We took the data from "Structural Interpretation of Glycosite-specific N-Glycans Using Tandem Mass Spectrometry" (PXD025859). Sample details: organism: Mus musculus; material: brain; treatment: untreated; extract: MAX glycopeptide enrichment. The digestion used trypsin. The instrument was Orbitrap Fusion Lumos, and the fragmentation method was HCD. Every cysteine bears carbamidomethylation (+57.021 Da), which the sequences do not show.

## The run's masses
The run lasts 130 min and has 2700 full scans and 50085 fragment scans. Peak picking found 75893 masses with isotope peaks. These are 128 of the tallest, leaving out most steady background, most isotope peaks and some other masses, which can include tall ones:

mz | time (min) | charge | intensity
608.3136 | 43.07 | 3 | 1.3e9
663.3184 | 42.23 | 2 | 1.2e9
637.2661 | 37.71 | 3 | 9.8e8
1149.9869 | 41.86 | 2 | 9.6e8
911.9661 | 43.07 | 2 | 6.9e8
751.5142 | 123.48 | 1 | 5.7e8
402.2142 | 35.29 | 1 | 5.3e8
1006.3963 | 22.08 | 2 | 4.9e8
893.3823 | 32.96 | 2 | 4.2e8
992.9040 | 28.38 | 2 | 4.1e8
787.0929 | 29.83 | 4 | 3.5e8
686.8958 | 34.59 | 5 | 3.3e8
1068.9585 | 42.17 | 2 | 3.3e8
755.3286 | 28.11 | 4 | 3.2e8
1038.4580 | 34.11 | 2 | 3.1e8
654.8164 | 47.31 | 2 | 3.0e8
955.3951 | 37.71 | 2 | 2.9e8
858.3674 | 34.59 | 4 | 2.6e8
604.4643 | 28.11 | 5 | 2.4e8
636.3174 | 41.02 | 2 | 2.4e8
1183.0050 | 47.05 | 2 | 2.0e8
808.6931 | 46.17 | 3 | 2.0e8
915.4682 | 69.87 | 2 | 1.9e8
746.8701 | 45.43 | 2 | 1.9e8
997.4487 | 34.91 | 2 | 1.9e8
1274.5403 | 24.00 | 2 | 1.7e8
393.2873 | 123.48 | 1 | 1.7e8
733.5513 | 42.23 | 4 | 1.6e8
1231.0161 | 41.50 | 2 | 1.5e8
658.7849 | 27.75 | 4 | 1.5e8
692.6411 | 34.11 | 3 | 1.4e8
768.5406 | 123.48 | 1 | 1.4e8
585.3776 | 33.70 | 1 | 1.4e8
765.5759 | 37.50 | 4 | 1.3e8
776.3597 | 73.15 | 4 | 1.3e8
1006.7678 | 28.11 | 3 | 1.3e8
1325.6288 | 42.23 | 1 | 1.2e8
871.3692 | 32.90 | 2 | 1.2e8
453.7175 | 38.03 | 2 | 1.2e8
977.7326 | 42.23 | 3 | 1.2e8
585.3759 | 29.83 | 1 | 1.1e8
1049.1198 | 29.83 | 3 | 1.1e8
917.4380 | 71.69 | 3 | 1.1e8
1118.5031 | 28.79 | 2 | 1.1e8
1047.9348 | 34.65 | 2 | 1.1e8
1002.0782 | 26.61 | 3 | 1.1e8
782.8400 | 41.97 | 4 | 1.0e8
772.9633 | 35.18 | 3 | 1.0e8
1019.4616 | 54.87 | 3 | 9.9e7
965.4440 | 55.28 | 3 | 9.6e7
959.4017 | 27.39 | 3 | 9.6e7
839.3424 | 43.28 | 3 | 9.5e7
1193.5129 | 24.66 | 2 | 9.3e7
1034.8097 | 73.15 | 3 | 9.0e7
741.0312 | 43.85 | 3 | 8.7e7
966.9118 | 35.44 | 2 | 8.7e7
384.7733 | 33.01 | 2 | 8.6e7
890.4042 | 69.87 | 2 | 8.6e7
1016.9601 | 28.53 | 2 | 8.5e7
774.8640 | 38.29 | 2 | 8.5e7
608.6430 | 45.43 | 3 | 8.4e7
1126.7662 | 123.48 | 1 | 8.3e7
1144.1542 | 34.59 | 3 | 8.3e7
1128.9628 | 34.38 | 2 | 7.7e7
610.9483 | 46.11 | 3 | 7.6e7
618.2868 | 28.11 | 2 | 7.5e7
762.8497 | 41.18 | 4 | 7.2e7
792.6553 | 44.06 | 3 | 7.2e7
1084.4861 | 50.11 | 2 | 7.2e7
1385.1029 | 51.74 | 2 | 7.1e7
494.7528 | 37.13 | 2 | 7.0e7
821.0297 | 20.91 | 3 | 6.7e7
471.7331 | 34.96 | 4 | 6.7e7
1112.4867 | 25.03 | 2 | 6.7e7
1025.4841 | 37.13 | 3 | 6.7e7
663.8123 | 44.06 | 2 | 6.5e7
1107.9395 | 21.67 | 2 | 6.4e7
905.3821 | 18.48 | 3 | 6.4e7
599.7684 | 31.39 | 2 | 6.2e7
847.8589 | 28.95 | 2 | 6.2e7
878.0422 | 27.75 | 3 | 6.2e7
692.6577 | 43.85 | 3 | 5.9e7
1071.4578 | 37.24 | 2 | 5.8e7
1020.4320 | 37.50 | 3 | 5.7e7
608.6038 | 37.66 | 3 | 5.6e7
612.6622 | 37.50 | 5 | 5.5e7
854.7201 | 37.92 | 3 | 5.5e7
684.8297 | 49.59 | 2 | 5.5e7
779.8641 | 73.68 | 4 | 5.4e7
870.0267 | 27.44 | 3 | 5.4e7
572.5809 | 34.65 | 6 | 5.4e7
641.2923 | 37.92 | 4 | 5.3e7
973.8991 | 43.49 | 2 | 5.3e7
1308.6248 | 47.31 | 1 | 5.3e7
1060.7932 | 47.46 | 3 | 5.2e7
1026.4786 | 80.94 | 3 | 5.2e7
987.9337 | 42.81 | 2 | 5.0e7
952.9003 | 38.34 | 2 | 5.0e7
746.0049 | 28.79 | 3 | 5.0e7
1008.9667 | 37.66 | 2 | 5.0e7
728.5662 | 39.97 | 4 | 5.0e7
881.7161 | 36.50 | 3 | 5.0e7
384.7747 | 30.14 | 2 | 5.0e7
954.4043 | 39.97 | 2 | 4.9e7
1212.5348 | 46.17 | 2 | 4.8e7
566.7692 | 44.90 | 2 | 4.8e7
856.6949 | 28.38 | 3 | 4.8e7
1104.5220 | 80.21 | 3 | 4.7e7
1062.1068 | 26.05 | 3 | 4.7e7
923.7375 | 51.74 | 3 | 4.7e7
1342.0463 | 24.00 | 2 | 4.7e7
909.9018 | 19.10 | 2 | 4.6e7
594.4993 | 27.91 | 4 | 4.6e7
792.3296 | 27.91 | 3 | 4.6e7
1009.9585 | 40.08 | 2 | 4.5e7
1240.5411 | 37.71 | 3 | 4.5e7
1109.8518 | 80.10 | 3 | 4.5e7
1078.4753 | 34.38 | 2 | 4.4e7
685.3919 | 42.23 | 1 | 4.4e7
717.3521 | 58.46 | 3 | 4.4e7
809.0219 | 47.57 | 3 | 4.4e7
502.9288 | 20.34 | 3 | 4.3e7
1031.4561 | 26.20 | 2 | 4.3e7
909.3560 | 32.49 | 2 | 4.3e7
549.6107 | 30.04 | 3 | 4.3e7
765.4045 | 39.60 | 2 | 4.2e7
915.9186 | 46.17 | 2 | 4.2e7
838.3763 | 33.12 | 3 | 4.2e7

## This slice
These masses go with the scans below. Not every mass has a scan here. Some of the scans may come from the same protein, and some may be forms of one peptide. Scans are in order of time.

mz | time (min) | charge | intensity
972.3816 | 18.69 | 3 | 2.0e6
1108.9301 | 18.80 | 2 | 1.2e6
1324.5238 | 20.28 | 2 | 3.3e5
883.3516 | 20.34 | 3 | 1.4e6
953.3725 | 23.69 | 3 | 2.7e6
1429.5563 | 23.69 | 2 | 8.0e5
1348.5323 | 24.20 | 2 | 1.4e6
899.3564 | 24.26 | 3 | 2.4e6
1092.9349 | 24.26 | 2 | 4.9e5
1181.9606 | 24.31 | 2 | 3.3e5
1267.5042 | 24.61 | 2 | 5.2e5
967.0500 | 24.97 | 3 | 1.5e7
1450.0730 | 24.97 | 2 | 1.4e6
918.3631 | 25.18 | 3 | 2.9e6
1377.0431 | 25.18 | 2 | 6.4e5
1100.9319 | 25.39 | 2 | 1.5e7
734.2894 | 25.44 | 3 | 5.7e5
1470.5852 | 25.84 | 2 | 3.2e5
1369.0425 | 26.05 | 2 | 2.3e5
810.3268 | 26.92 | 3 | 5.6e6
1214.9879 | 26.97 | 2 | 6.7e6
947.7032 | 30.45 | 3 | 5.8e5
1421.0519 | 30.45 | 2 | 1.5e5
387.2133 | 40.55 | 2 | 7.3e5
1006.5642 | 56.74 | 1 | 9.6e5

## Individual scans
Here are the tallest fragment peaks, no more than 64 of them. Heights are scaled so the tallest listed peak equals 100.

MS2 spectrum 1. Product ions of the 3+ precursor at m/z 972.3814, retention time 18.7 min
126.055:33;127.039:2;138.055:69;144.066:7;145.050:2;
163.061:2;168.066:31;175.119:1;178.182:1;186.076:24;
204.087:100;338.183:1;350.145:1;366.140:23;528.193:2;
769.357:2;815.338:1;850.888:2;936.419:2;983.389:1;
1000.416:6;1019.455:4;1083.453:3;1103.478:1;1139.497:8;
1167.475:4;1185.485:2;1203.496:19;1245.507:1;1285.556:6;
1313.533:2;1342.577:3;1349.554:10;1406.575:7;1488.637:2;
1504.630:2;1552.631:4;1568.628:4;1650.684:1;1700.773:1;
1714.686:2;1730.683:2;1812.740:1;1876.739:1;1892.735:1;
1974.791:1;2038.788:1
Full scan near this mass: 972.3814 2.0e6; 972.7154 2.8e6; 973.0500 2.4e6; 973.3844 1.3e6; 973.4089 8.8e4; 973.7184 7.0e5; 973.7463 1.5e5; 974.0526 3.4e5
Marked peaks: 138.055 -> ox HexNAc fragment, 144.066 -> ox HexNAc fragment, 168.066 -> ox HexNAc-2H2O, 175.119 -> y1, 186.076 -> ox HexNAc-H2O, 204.087 -> ox HexNAc, 338.183 -> y2, 366.140 -> ox HexHexNAc, 528.193 -> ox Hex2HexNAc, 815.338 -> y6, 1000.416 -> Y0, 1203.496 -> Y1, 1349.554 -> Y1+Fuc, 1406.575 -> Y2, 1552.631 -> Y2+Fuc, 1568.628 -> Y3, 1730.683 -> Y4, 1892.735 -> Y5
Possible sequences:
- NASNM[Oxidation]EYR with an N-glycan of about 1915 Da, composition not settled, probability 90%
From: Neuroplastin (Nptn, P97300)

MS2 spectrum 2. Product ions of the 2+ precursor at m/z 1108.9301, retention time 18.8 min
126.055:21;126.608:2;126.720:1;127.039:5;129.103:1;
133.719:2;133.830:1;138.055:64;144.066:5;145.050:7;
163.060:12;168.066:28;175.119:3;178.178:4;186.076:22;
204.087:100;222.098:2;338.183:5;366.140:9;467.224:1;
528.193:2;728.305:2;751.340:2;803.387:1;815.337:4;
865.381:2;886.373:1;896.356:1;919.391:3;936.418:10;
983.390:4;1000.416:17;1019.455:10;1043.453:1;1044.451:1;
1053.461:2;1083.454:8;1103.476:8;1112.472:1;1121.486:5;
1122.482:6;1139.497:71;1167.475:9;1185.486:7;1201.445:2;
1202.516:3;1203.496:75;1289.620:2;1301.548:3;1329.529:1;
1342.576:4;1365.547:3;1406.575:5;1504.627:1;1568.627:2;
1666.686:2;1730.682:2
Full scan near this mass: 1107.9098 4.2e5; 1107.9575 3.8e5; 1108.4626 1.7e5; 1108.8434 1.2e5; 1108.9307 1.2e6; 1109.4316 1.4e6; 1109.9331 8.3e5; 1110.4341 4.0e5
Marked peaks: 138.055 -> ox HexNAc fragment, 144.066 -> ox HexNAc fragment, 168.066 -> ox HexNAc-2H2O, 175.119 -> y1, 186.076 -> ox HexNAc-H2O, 204.087 -> ox HexNAc, 338.183 -> y2, 366.140 -> ox HexHexNAc, 467.224 -> y3, 528.193 -> ox Hex2HexNAc, 728.305 -> y5, 751.340 -> y6-CH4SO, 815.337 -> y6, 886.373 -> y7, 1000.416 -> Y0, 1203.496 -> Y1, 1406.575 -> Y2, 1568.627 -> Y3, 1730.682 -> Y4
Possible sequences:
- N[Glycan:HexNAc2Hex5]ASNM[Oxidation]EYR, probability 90%
From: Neuroplastin (Nptn, P97300)

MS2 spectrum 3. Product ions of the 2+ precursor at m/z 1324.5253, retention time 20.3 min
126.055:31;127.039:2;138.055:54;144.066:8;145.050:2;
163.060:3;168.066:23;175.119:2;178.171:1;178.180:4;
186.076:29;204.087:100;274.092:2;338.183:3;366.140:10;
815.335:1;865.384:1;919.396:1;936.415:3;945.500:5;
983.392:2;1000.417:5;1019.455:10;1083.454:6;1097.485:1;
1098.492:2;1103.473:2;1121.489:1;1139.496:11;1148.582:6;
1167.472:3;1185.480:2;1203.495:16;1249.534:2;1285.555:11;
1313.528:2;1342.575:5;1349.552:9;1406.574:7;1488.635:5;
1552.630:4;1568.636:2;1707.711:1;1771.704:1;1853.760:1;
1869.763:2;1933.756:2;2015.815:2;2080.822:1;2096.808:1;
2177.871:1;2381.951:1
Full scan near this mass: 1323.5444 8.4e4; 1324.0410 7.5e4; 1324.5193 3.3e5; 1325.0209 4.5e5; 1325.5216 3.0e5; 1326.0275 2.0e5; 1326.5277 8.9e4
Marked peaks: 138.055 -> ox HexNAc fragment, 144.066 -> ox HexNAc fragment, 168.066 -> ox HexNAc-2H2O, 175.119 -> y1, 186.076 -> ox HexNAc-H2O, 204.087 -> ox HexNAc, 338.183 -> y2, 366.140 -> ox HexHexNAc, 815.335 -> y6, 1000.417 -> Y0, 1203.495 -> Y1, 1349.552 -> Y1+Fuc, 1406.574 -> Y2, 1552.630 -> Y2+Fuc, 1568.636 -> Y3
Possible sequences:
- N[Glycan:HexNAc5Hex3Fuc1]ASNM[Oxidation]EYR, probability 90%
From: Neuroplastin (Nptn, P97300)

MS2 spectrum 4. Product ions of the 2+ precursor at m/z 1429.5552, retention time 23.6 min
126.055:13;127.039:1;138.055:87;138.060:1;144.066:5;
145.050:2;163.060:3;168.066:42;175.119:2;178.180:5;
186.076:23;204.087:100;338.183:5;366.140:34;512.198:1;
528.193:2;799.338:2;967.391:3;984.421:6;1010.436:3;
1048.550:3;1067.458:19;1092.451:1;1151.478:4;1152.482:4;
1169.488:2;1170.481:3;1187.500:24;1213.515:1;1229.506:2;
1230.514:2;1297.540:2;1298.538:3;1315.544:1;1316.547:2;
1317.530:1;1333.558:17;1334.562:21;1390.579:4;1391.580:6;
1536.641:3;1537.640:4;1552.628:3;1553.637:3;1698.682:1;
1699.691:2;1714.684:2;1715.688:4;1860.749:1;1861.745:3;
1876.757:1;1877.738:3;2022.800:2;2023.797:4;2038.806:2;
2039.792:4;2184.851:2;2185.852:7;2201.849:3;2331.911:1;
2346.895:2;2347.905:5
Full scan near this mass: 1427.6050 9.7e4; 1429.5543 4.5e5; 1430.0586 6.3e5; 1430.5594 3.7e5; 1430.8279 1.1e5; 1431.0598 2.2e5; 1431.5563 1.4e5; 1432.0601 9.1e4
Marked peaks: 138.055 -> ox HexNAc fragment, 144.066 -> ox HexNAc fragment, 168.066 -> ox HexNAc-2H2O, 175.119 -> y1, 186.076 -> ox HexNAc-H2O, 204.087 -> ox HexNAc, 338.183 -> y2, 366.140 -> ox HexHexNAc, 512.198 -> ox HexHexNAcFuc, 528.193 -> ox Hex2HexNAc, 799.338 -> y6, 984.421 -> Y0, 1187.500 -> Y1, 1333.558 -> Y1+Fuc, 1334.562 -> Y1+Fuc isotope, 1390.579 -> Y2, 1391.580 -> Y2 isotope, 1536.641 -> Y2+Fuc, 1537.640 -> Y2+Fuc isotope, 1552.628 -> Y3, 1553.637 -> Y3 isotope, 1714.684 -> Y4, 1715.688 -> Y4 isotope, 1876.757 -> Y5
Possible sequences:
- NASNMEYR plus an N-glycan near 1874 Da; its composition is open, probability 90%
From: Neuroplastin (Nptn, P97300)

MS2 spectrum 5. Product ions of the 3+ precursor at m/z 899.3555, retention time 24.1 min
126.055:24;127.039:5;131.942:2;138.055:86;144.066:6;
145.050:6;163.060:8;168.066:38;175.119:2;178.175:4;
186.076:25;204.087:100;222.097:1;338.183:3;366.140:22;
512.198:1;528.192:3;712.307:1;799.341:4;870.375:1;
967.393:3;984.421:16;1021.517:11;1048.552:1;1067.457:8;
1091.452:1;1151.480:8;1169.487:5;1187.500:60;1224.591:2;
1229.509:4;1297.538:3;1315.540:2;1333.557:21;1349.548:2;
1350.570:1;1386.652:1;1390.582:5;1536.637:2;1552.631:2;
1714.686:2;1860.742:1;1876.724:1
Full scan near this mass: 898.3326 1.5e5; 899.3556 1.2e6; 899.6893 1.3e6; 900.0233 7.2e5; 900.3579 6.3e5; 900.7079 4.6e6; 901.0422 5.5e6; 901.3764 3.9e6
Marked peaks: 138.055 -> ox HexNAc fragment, 144.066 -> ox HexNAc fragment, 168.066 -> ox HexNAc-2H2O, 175.119 -> y1, 186.076 -> ox HexNAc-H2O, 204.087 -> ox HexNAc, 338.183 -> y2, 366.140 -> ox HexHexNAc, 512.198 -> ox HexHexNAcFuc, 528.192 -> ox Hex2HexNAc, 712.307 -> y5, 799.341 -> y6, 870.375 -> y7, 984.421 -> Y0, 1187.500 -> Y1, 1333.557 -> Y1+Fuc, 1390.582 -> Y2, 1536.637 -> Y2+Fuc, 1552.631 -> Y3, 1714.686 -> Y4, 1876.724 -> Y5
Possible sequences:
- NASNMEYR plus an N-glycan near 1712 Da; its composition is open, probability 90%
From: Neuroplastin (Nptn, P97300)

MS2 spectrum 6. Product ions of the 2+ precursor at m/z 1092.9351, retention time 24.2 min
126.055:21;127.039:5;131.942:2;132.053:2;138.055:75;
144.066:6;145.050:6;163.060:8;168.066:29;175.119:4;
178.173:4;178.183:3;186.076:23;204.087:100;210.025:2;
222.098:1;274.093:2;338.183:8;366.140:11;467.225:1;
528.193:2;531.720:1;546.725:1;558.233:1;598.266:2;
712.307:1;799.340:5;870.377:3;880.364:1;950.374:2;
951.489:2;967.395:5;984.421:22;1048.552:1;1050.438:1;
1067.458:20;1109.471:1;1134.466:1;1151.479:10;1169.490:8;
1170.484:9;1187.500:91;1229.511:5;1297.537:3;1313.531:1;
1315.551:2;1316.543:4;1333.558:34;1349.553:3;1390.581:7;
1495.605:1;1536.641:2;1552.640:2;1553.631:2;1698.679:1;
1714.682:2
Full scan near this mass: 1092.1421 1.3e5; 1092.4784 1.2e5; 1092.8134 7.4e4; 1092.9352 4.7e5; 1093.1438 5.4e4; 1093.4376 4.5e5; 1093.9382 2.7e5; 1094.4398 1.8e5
Marked peaks: 138.055 -> ox HexNAc fragment, 144.066 -> ox HexNAc fragment, 168.066 -> ox HexNAc-2H2O, 175.119 -> y1, 186.076 -> ox HexNAc-H2O, 204.087 -> ox HexNAc, 338.183 -> y2, 366.140 -> ox HexHexNAc, 467.225 -> y3, 528.193 -> ox Hex2HexNAc, 598.266 -> y4, 712.307 -> y5, 799.340 -> y6, 870.377 -> y7, 984.421 -> Y0, 1187.500 -> Y1, 1333.558 -> Y1+Fuc, 1390.581 -> Y2, 1536.641 -> Y2+Fuc, 1552.640 -> Y3, 1553.631 -> Y3 isotope, 1714.682 -> Y4
Possible sequences:
- N[Glycan:HexNAc2Hex4Fuc1]ASNMEYR, probability 90%
From: Neuroplastin (Nptn, P97300)

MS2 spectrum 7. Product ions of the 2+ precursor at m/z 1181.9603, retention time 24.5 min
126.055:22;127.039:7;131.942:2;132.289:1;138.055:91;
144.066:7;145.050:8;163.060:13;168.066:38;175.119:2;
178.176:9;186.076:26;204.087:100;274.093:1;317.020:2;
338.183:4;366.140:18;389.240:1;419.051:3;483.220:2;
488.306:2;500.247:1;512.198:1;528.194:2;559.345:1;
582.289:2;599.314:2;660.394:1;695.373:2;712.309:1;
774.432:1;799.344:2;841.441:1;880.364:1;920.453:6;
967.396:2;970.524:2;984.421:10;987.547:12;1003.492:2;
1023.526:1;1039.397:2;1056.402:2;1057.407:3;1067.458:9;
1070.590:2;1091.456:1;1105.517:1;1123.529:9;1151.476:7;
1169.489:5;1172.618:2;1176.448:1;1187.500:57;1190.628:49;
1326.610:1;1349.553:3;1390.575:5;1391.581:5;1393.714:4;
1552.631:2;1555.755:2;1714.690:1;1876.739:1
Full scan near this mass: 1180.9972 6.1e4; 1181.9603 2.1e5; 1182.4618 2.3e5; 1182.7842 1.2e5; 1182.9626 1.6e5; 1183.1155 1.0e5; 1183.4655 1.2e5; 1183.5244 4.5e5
Marked peaks: 138.055 -> ox HexNAc fragment, 144.066 -> ox HexNAc fragment, 168.066 -> ox HexNAc-2H2O, 175.119 -> y1, 186.076 -> ox HexNAc-H2O, 204.087 -> ox HexNAc, 338.183 -> y2, 366.140 -> ox HexHexNAc, 528.194 -> ox Hex2HexNAc, 712.309 -> y5, 799.344 -> y6, 984.421 -> Y0, 1187.500 -> Y1, 1390.575 -> Y2, 1391.581 -> Y2 isotope, 1552.631 -> Y3, 1714.690 -> Y4, 1876.739 -> Y5
Possible sequences:
- NASNMEYR with an N-glycan of about 1378 Da, composition not settled, probability 90%
From: Neuroplastin (Nptn, P97300)

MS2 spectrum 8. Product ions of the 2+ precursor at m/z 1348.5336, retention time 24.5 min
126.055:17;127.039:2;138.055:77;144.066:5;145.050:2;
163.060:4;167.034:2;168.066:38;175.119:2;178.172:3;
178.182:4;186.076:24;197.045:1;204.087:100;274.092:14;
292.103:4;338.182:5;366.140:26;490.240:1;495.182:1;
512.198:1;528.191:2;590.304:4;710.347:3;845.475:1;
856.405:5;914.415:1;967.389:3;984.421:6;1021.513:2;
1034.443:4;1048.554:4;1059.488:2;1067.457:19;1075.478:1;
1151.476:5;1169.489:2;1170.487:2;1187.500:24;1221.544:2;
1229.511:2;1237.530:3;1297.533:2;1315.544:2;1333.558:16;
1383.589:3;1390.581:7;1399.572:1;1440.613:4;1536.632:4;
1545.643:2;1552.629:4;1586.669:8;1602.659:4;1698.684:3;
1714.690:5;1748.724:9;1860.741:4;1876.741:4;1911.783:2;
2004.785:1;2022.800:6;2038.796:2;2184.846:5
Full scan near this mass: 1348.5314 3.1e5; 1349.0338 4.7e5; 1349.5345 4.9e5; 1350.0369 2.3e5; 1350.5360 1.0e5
Marked peaks: 138.055 -> ox HexNAc fragment, 144.066 -> ox HexNAc fragment, 168.066 -> ox HexNAc-2H2O, 175.119 -> y1, 186.076 -> ox HexNAc-H2O, 204.087 -> ox HexNAc, 338.182 -> y2, 366.140 -> ox HexHexNAc, 512.198 -> ox HexHexNAcFuc, 528.191 -> ox Hex2HexNAc, 984.421 -> Y0, 1187.500 -> Y1, 1333.558 -> Y1+Fuc, 1390.581 -> Y2, 1536.632 -> Y2+Fuc, 1552.629 -> Y3, 1714.690 -> Y4, 1876.741 -> Y5
Possible sequences:
- NASNMEYR plus an N-glycan near 1712 Da; its composition is open, probability 90%
From: Neuroplastin (Nptn, P97300)

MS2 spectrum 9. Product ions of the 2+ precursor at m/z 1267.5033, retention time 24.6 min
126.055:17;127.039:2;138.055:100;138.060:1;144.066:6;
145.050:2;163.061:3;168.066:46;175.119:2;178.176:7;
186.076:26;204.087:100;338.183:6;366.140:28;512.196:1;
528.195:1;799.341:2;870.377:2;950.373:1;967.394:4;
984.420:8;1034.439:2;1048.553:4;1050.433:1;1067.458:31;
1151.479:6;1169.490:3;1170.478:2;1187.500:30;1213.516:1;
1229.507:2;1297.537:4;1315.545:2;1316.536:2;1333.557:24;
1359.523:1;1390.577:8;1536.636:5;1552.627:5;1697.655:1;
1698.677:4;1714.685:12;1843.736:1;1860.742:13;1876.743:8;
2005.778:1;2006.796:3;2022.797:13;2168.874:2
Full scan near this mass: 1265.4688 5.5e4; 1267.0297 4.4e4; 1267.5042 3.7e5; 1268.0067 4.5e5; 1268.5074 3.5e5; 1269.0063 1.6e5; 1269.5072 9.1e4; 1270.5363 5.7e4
Marked peaks: 138.055 -> ox HexNAc fragment, 144.066 -> ox HexNAc fragment, 168.066 -> ox HexNAc-2H2O, 175.119 -> y1, 186.076 -> ox HexNAc-H2O, 204.087 -> ox HexNAc, 338.183 -> y2, 366.140 -> ox HexHexNAc, 512.196 -> ox HexHexNAcFuc, 528.195 -> ox Hex2HexNAc, 799.341 -> y6, 870.377 -> y7, 984.420 -> Y0, 1187.500 -> Y1, 1333.557 -> Y1+Fuc, 1390.577 -> Y2, 1536.636 -> Y2+Fuc, 1552.627 -> Y3, 1714.685 -> Y4, 1876.743 -> Y5
Possible sequences:
- NASNMEYR plus an N-glycan near 1550 Da; its composition is open, probability 90%
From: Neuroplastin (Nptn, P97300)

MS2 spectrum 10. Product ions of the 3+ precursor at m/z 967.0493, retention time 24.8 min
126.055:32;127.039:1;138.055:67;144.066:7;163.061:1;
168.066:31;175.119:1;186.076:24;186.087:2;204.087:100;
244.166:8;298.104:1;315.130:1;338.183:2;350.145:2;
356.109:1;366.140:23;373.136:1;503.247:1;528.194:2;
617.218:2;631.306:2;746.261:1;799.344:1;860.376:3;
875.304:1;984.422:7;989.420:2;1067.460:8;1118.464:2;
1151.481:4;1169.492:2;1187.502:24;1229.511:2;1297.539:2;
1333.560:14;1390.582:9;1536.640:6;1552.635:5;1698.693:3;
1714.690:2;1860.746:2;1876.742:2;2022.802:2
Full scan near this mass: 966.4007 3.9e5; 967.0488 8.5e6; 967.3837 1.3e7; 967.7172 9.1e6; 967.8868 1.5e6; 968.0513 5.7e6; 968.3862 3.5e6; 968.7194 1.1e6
Marked peaks: 138.055 -> ox HexNAc fragment, 144.066 -> ox HexNAc fragment, 168.066 -> ox HexNAc-2H2O, 175.119 -> y1, 186.076 -> ox HexNAc-H2O, 186.087 -> b2, 204.087 -> ox HexNAc, 338.183 -> y2, 366.140 -> ox HexHexNAc, 528.194 -> ox Hex2HexNAc, 799.344 -> y6, 984.422 -> Y0, 1187.502 -> Y1, 1333.560 -> Y1+Fuc, 1390.582 -> Y2, 1536.640 -> Y2+Fuc, 1552.635 -> Y3, 1714.690 -> Y4, 1876.742 -> Y5
Possible sequences:
- NASNMEYR plus an N-glycan near 1915 Da; its composition is open, probability 90%
From: Neuroplastin (Nptn, P97300)

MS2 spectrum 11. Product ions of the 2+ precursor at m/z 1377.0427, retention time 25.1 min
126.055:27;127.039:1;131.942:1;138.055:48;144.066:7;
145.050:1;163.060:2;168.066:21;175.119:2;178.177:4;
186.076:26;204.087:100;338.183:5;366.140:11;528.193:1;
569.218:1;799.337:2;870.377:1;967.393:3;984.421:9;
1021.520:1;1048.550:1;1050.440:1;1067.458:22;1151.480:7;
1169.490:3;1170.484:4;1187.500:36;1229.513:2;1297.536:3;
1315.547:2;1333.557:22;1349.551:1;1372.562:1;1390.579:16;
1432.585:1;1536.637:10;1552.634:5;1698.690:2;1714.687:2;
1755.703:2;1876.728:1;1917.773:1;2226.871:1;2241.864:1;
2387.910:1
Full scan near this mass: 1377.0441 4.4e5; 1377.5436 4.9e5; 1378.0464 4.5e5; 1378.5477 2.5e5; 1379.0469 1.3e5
Marked peaks: 138.055 -> ox HexNAc fragment, 144.066 -> ox HexNAc fragment, 168.066 -> ox HexNAc-2H2O, 175.119 -> y1, 186.076 -> ox HexNAc-H2O, 204.087 -> ox HexNAc, 338.183 -> y2, 366.140 -> ox HexHexNAc, 528.193 -> ox Hex2HexNAc, 799.337 -> y6, 870.377 -> y7, 984.421 -> Y0, 1187.500 -> Y1, 1333.557 -> Y1+Fuc, 1390.579 -> Y2, 1536.637 -> Y2+Fuc, 1552.634 -> Y3, 1714.687 -> Y4, 1876.728 -> Y5
Possible sequences:
- N[Glycan:HexNAc4Hex5Fuc1]ASNMEYR, probability 90%
From: Neuroplastin (Nptn, P97300)

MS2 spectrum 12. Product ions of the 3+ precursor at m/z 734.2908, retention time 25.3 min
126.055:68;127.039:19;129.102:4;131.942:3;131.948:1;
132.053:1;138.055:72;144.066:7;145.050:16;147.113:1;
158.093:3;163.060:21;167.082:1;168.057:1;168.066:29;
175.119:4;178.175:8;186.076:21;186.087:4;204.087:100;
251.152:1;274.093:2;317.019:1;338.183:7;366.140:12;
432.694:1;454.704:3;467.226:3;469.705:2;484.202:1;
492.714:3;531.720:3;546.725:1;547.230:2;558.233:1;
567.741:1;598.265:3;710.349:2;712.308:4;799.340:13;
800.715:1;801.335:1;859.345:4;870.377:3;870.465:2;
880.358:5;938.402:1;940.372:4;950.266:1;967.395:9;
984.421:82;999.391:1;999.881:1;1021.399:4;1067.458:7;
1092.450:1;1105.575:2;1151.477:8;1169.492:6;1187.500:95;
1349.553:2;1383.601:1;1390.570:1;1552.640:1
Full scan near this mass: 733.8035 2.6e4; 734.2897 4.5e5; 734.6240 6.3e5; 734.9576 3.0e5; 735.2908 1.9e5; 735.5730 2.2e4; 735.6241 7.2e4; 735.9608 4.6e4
Marked peaks: 138.055 -> ox HexNAc fragment, 144.066 -> ox HexNAc fragment, 158.093 -> a2, 168.066 -> ox HexNAc-2H2O, 175.119 -> y1, 186.076 -> ox HexNAc-H2O, 186.087 -> b2, 204.087 -> ox HexNAc, 338.183 -> y2, 366.140 -> ox HexHexNAc, 467.226 -> y3, 492.714 -> Y0++, 598.265 -> y4, 712.308 -> y5, 799.340 -> y6, 870.377 -> y7, 984.421 -> Y0, 1187.500 -> Y1, 1390.570 -> Y2, 1552.640 -> Y3
Possible sequences:
- N[Glycan:HexNAc2Hex5]ASNMEYR, probability 90%
From: Neuroplastin (Nptn, P97300)

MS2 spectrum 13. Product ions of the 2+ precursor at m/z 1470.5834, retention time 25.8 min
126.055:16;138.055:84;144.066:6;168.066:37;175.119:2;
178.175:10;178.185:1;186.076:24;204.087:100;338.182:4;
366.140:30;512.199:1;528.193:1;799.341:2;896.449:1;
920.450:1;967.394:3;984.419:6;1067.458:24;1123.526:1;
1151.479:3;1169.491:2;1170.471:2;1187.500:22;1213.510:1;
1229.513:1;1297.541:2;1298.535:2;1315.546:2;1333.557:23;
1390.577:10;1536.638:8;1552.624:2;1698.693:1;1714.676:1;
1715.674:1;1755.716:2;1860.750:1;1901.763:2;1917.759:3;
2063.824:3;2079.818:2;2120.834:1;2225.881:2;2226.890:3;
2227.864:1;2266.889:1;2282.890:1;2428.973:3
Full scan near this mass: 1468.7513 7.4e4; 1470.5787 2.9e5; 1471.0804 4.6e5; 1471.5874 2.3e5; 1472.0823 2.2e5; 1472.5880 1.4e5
Marked peaks: 138.055 -> ox HexNAc fragment, 144.066 -> ox HexNAc fragment, 168.066 -> ox HexNAc-2H2O, 175.119 -> y1, 186.076 -> ox HexNAc-H2O, 204.087 -> ox HexNAc, 338.182 -> y2, 366.140 -> ox HexHexNAc, 512.199 -> ox HexHexNAcFuc, 528.193 -> ox Hex2HexNAc, 799.341 -> y6, 984.419 -> Y0, 1187.500 -> Y1, 1333.557 -> Y1+Fuc, 1390.577 -> Y2, 1536.638 -> Y2+Fuc, 1552.624 -> Y3, 1714.676 -> Y4, 1715.674 -> Y4 isotope
Possible sequences:
- NASNMEYR carrying about 1956 Da of N-glycan of unsettled composition, probability 90%
From: Neuroplastin (Nptn, P97300)

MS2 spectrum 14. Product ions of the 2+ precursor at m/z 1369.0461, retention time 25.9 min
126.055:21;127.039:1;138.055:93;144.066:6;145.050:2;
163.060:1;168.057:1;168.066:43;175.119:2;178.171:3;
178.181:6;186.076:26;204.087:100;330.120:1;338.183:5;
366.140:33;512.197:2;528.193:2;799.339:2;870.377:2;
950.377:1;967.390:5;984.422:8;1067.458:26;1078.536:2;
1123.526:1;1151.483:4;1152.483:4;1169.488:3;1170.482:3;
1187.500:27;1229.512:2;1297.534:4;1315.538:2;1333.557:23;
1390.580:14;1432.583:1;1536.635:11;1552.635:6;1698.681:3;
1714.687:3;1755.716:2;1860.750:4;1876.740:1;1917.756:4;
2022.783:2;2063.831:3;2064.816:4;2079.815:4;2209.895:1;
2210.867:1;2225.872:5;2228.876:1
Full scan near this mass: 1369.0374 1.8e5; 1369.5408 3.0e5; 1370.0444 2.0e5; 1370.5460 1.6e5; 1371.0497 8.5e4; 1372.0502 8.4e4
Marked peaks: 138.055 -> ox HexNAc fragment, 144.066 -> ox HexNAc fragment, 168.066 -> ox HexNAc-2H2O, 175.119 -> y1, 186.076 -> ox HexNAc-H2O, 204.087 -> ox HexNAc, 338.183 -> y2, 366.140 -> ox HexHexNAc, 512.197 -> ox HexHexNAcFuc, 528.193 -> ox Hex2HexNAc, 799.339 -> y6, 870.377 -> y7, 984.422 -> Y0, 1187.500 -> Y1, 1333.557 -> Y1+Fuc, 1390.580 -> Y2, 1536.635 -> Y2+Fuc, 1552.635 -> Y3, 1714.687 -> Y4, 1876.740 -> Y5
Possible sequences:
- NASNMEYR, glycosylated (about 1753 Da of glycan, composition uncertain), probability 90%
From: Neuroplastin (Nptn, P97300)

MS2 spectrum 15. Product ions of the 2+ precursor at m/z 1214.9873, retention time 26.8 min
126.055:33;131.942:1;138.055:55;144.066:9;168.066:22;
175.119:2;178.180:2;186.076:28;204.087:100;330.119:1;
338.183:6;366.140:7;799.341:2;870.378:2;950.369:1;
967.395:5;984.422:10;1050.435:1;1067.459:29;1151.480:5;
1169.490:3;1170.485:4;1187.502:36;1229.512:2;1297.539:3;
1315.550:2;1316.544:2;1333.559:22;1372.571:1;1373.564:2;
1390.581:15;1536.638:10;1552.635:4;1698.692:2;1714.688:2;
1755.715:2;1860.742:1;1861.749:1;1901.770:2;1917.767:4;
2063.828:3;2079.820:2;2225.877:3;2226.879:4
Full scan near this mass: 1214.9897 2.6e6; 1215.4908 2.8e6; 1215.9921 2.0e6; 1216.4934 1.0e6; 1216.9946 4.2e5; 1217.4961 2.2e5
Marked peaks: 138.055 -> ox HexNAc fragment, 144.066 -> ox HexNAc fragment, 168.066 -> ox HexNAc-2H2O, 175.119 -> y1, 186.076 -> ox HexNAc-H2O, 204.087 -> ox HexNAc, 338.183 -> y2, 366.140 -> ox HexHexNAc, 799.341 -> y6, 870.378 -> y7, 984.422 -> Y0, 1187.502 -> Y1, 1333.559 -> Y1+Fuc, 1390.581 -> Y2, 1536.638 -> Y2+Fuc, 1552.635 -> Y3, 1714.688 -> Y4
Possible sequences:
- N[Glycan:HexNAc4Hex3Fuc1]ASNMEYR, probability 90%
From: Neuroplastin (Nptn, P97300)

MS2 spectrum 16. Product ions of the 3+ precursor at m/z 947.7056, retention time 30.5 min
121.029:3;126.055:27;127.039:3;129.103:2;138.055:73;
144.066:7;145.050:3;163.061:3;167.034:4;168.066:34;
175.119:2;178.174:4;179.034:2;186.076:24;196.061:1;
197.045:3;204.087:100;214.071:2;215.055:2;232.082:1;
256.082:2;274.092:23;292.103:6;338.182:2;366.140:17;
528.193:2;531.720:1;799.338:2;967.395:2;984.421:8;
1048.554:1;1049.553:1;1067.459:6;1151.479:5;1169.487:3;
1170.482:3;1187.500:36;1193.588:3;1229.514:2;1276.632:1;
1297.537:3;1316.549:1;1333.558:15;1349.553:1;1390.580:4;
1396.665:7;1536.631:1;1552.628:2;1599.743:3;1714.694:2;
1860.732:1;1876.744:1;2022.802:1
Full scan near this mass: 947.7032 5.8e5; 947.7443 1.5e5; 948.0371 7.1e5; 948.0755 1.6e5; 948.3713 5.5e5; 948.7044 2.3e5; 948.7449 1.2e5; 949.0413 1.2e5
Marked peaks: 138.055 -> ox HexNAc fragment, 144.066 -> ox HexNAc fragment, 168.066 -> ox HexNAc-2H2O, 175.119 -> y1, 186.076 -> ox HexNAc-H2O, 204.087 -> ox HexNAc, 274.092 -> ox NeuAc-H2O, 292.103 -> ox NeuAc, 338.182 -> y2, 366.140 -> ox HexHexNAc, 528.193 -> ox Hex2HexNAc, 799.338 -> y6, 984.421 -> Y0, 1187.500 -> Y1, 1333.558 -> Y1+Fuc, 1390.580 -> Y2, 1536.631 -> Y2+Fuc, 1552.628 -> Y3, 1714.694 -> Y4, 1876.744 -> Y5
Possible sequences:
- NASNMEYR with an N-glycan of about 1857 Da, composition not settled, probability 90%
From: Neuroplastin (Nptn, P97300)

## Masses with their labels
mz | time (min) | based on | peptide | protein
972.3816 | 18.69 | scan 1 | NASNM[Oxidation]EYR plus an N-glycan near 1915 Da; its composition is open | Nptn
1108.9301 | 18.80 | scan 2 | N[Glycan:HexNAc2Hex5]ASNM[Oxidation]EYR | Nptn
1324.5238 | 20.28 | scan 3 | N[Glycan:HexNAc5Hex3Fuc1]ASNM[Oxidation]EYR | Nptn
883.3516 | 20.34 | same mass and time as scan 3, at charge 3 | N[Glycan:HexNAc5Hex3Fuc1]ASNM[Oxidation]EYR | Nptn
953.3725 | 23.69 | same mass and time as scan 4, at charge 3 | NASNMEYR carrying about 1874 Da of N-glycan of unsettled composition | Nptn
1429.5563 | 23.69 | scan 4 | NASNMEYR carrying about 1874 Da of N-glycan of unsettled composition | Nptn
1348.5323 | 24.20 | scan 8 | NASNMEYR carrying about 1712 Da of N-glycan of unsettled composition | Nptn
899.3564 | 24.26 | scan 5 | NASNMEYR plus an N-glycan near 1712 Da; its composition is open | Nptn
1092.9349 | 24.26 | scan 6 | N[Glycan:HexNAc2Hex4Fuc1]ASNMEYR | Nptn
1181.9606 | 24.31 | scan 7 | NASNMEYR carrying about 1378 Da of N-glycan of unsettled composition | Nptn
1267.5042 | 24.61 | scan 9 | NASNMEYR, glycosylated (about 1550 Da of glycan, composition uncertain) | Nptn
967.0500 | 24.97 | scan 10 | NASNMEYR plus an N-glycan near 1915 Da; its composition is open | Nptn
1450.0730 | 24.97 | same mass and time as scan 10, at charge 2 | NASNMEYR, glycosylated (about 1915 Da of glycan, composition uncertain) | Nptn
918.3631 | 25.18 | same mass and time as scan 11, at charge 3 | N[Glycan:HexNAc4Hex5Fuc1]ASNMEYR | Nptn
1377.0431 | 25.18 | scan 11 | N[Glycan:HexNAc4Hex5Fuc1]ASNMEYR | Nptn
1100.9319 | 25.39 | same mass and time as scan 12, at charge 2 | N[Glycan:HexNAc2Hex5]ASNMEYR | Nptn
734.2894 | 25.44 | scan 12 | N[Glycan:HexNAc2Hex5]ASNMEYR | Nptn
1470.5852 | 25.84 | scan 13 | NASNMEYR, glycosylated (about 1956 Da of glycan, composition uncertain) | Nptn
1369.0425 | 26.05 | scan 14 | NASNMEYR plus an N-glycan near 1753 Da; its composition is open | Nptn
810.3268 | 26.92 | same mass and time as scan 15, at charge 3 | N[Glycan:HexNAc4Hex3Fuc1]ASNMEYR | Nptn
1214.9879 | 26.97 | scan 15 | N[Glycan:HexNAc4Hex3Fuc1]ASNMEYR | Nptn
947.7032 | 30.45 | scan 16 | NASNMEYR with an N-glycan of about 1857 Da, composition not settled | Nptn
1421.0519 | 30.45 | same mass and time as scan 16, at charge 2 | NASNMEYR carrying about 1857 Da of N-glycan of unsettled composition | Nptn
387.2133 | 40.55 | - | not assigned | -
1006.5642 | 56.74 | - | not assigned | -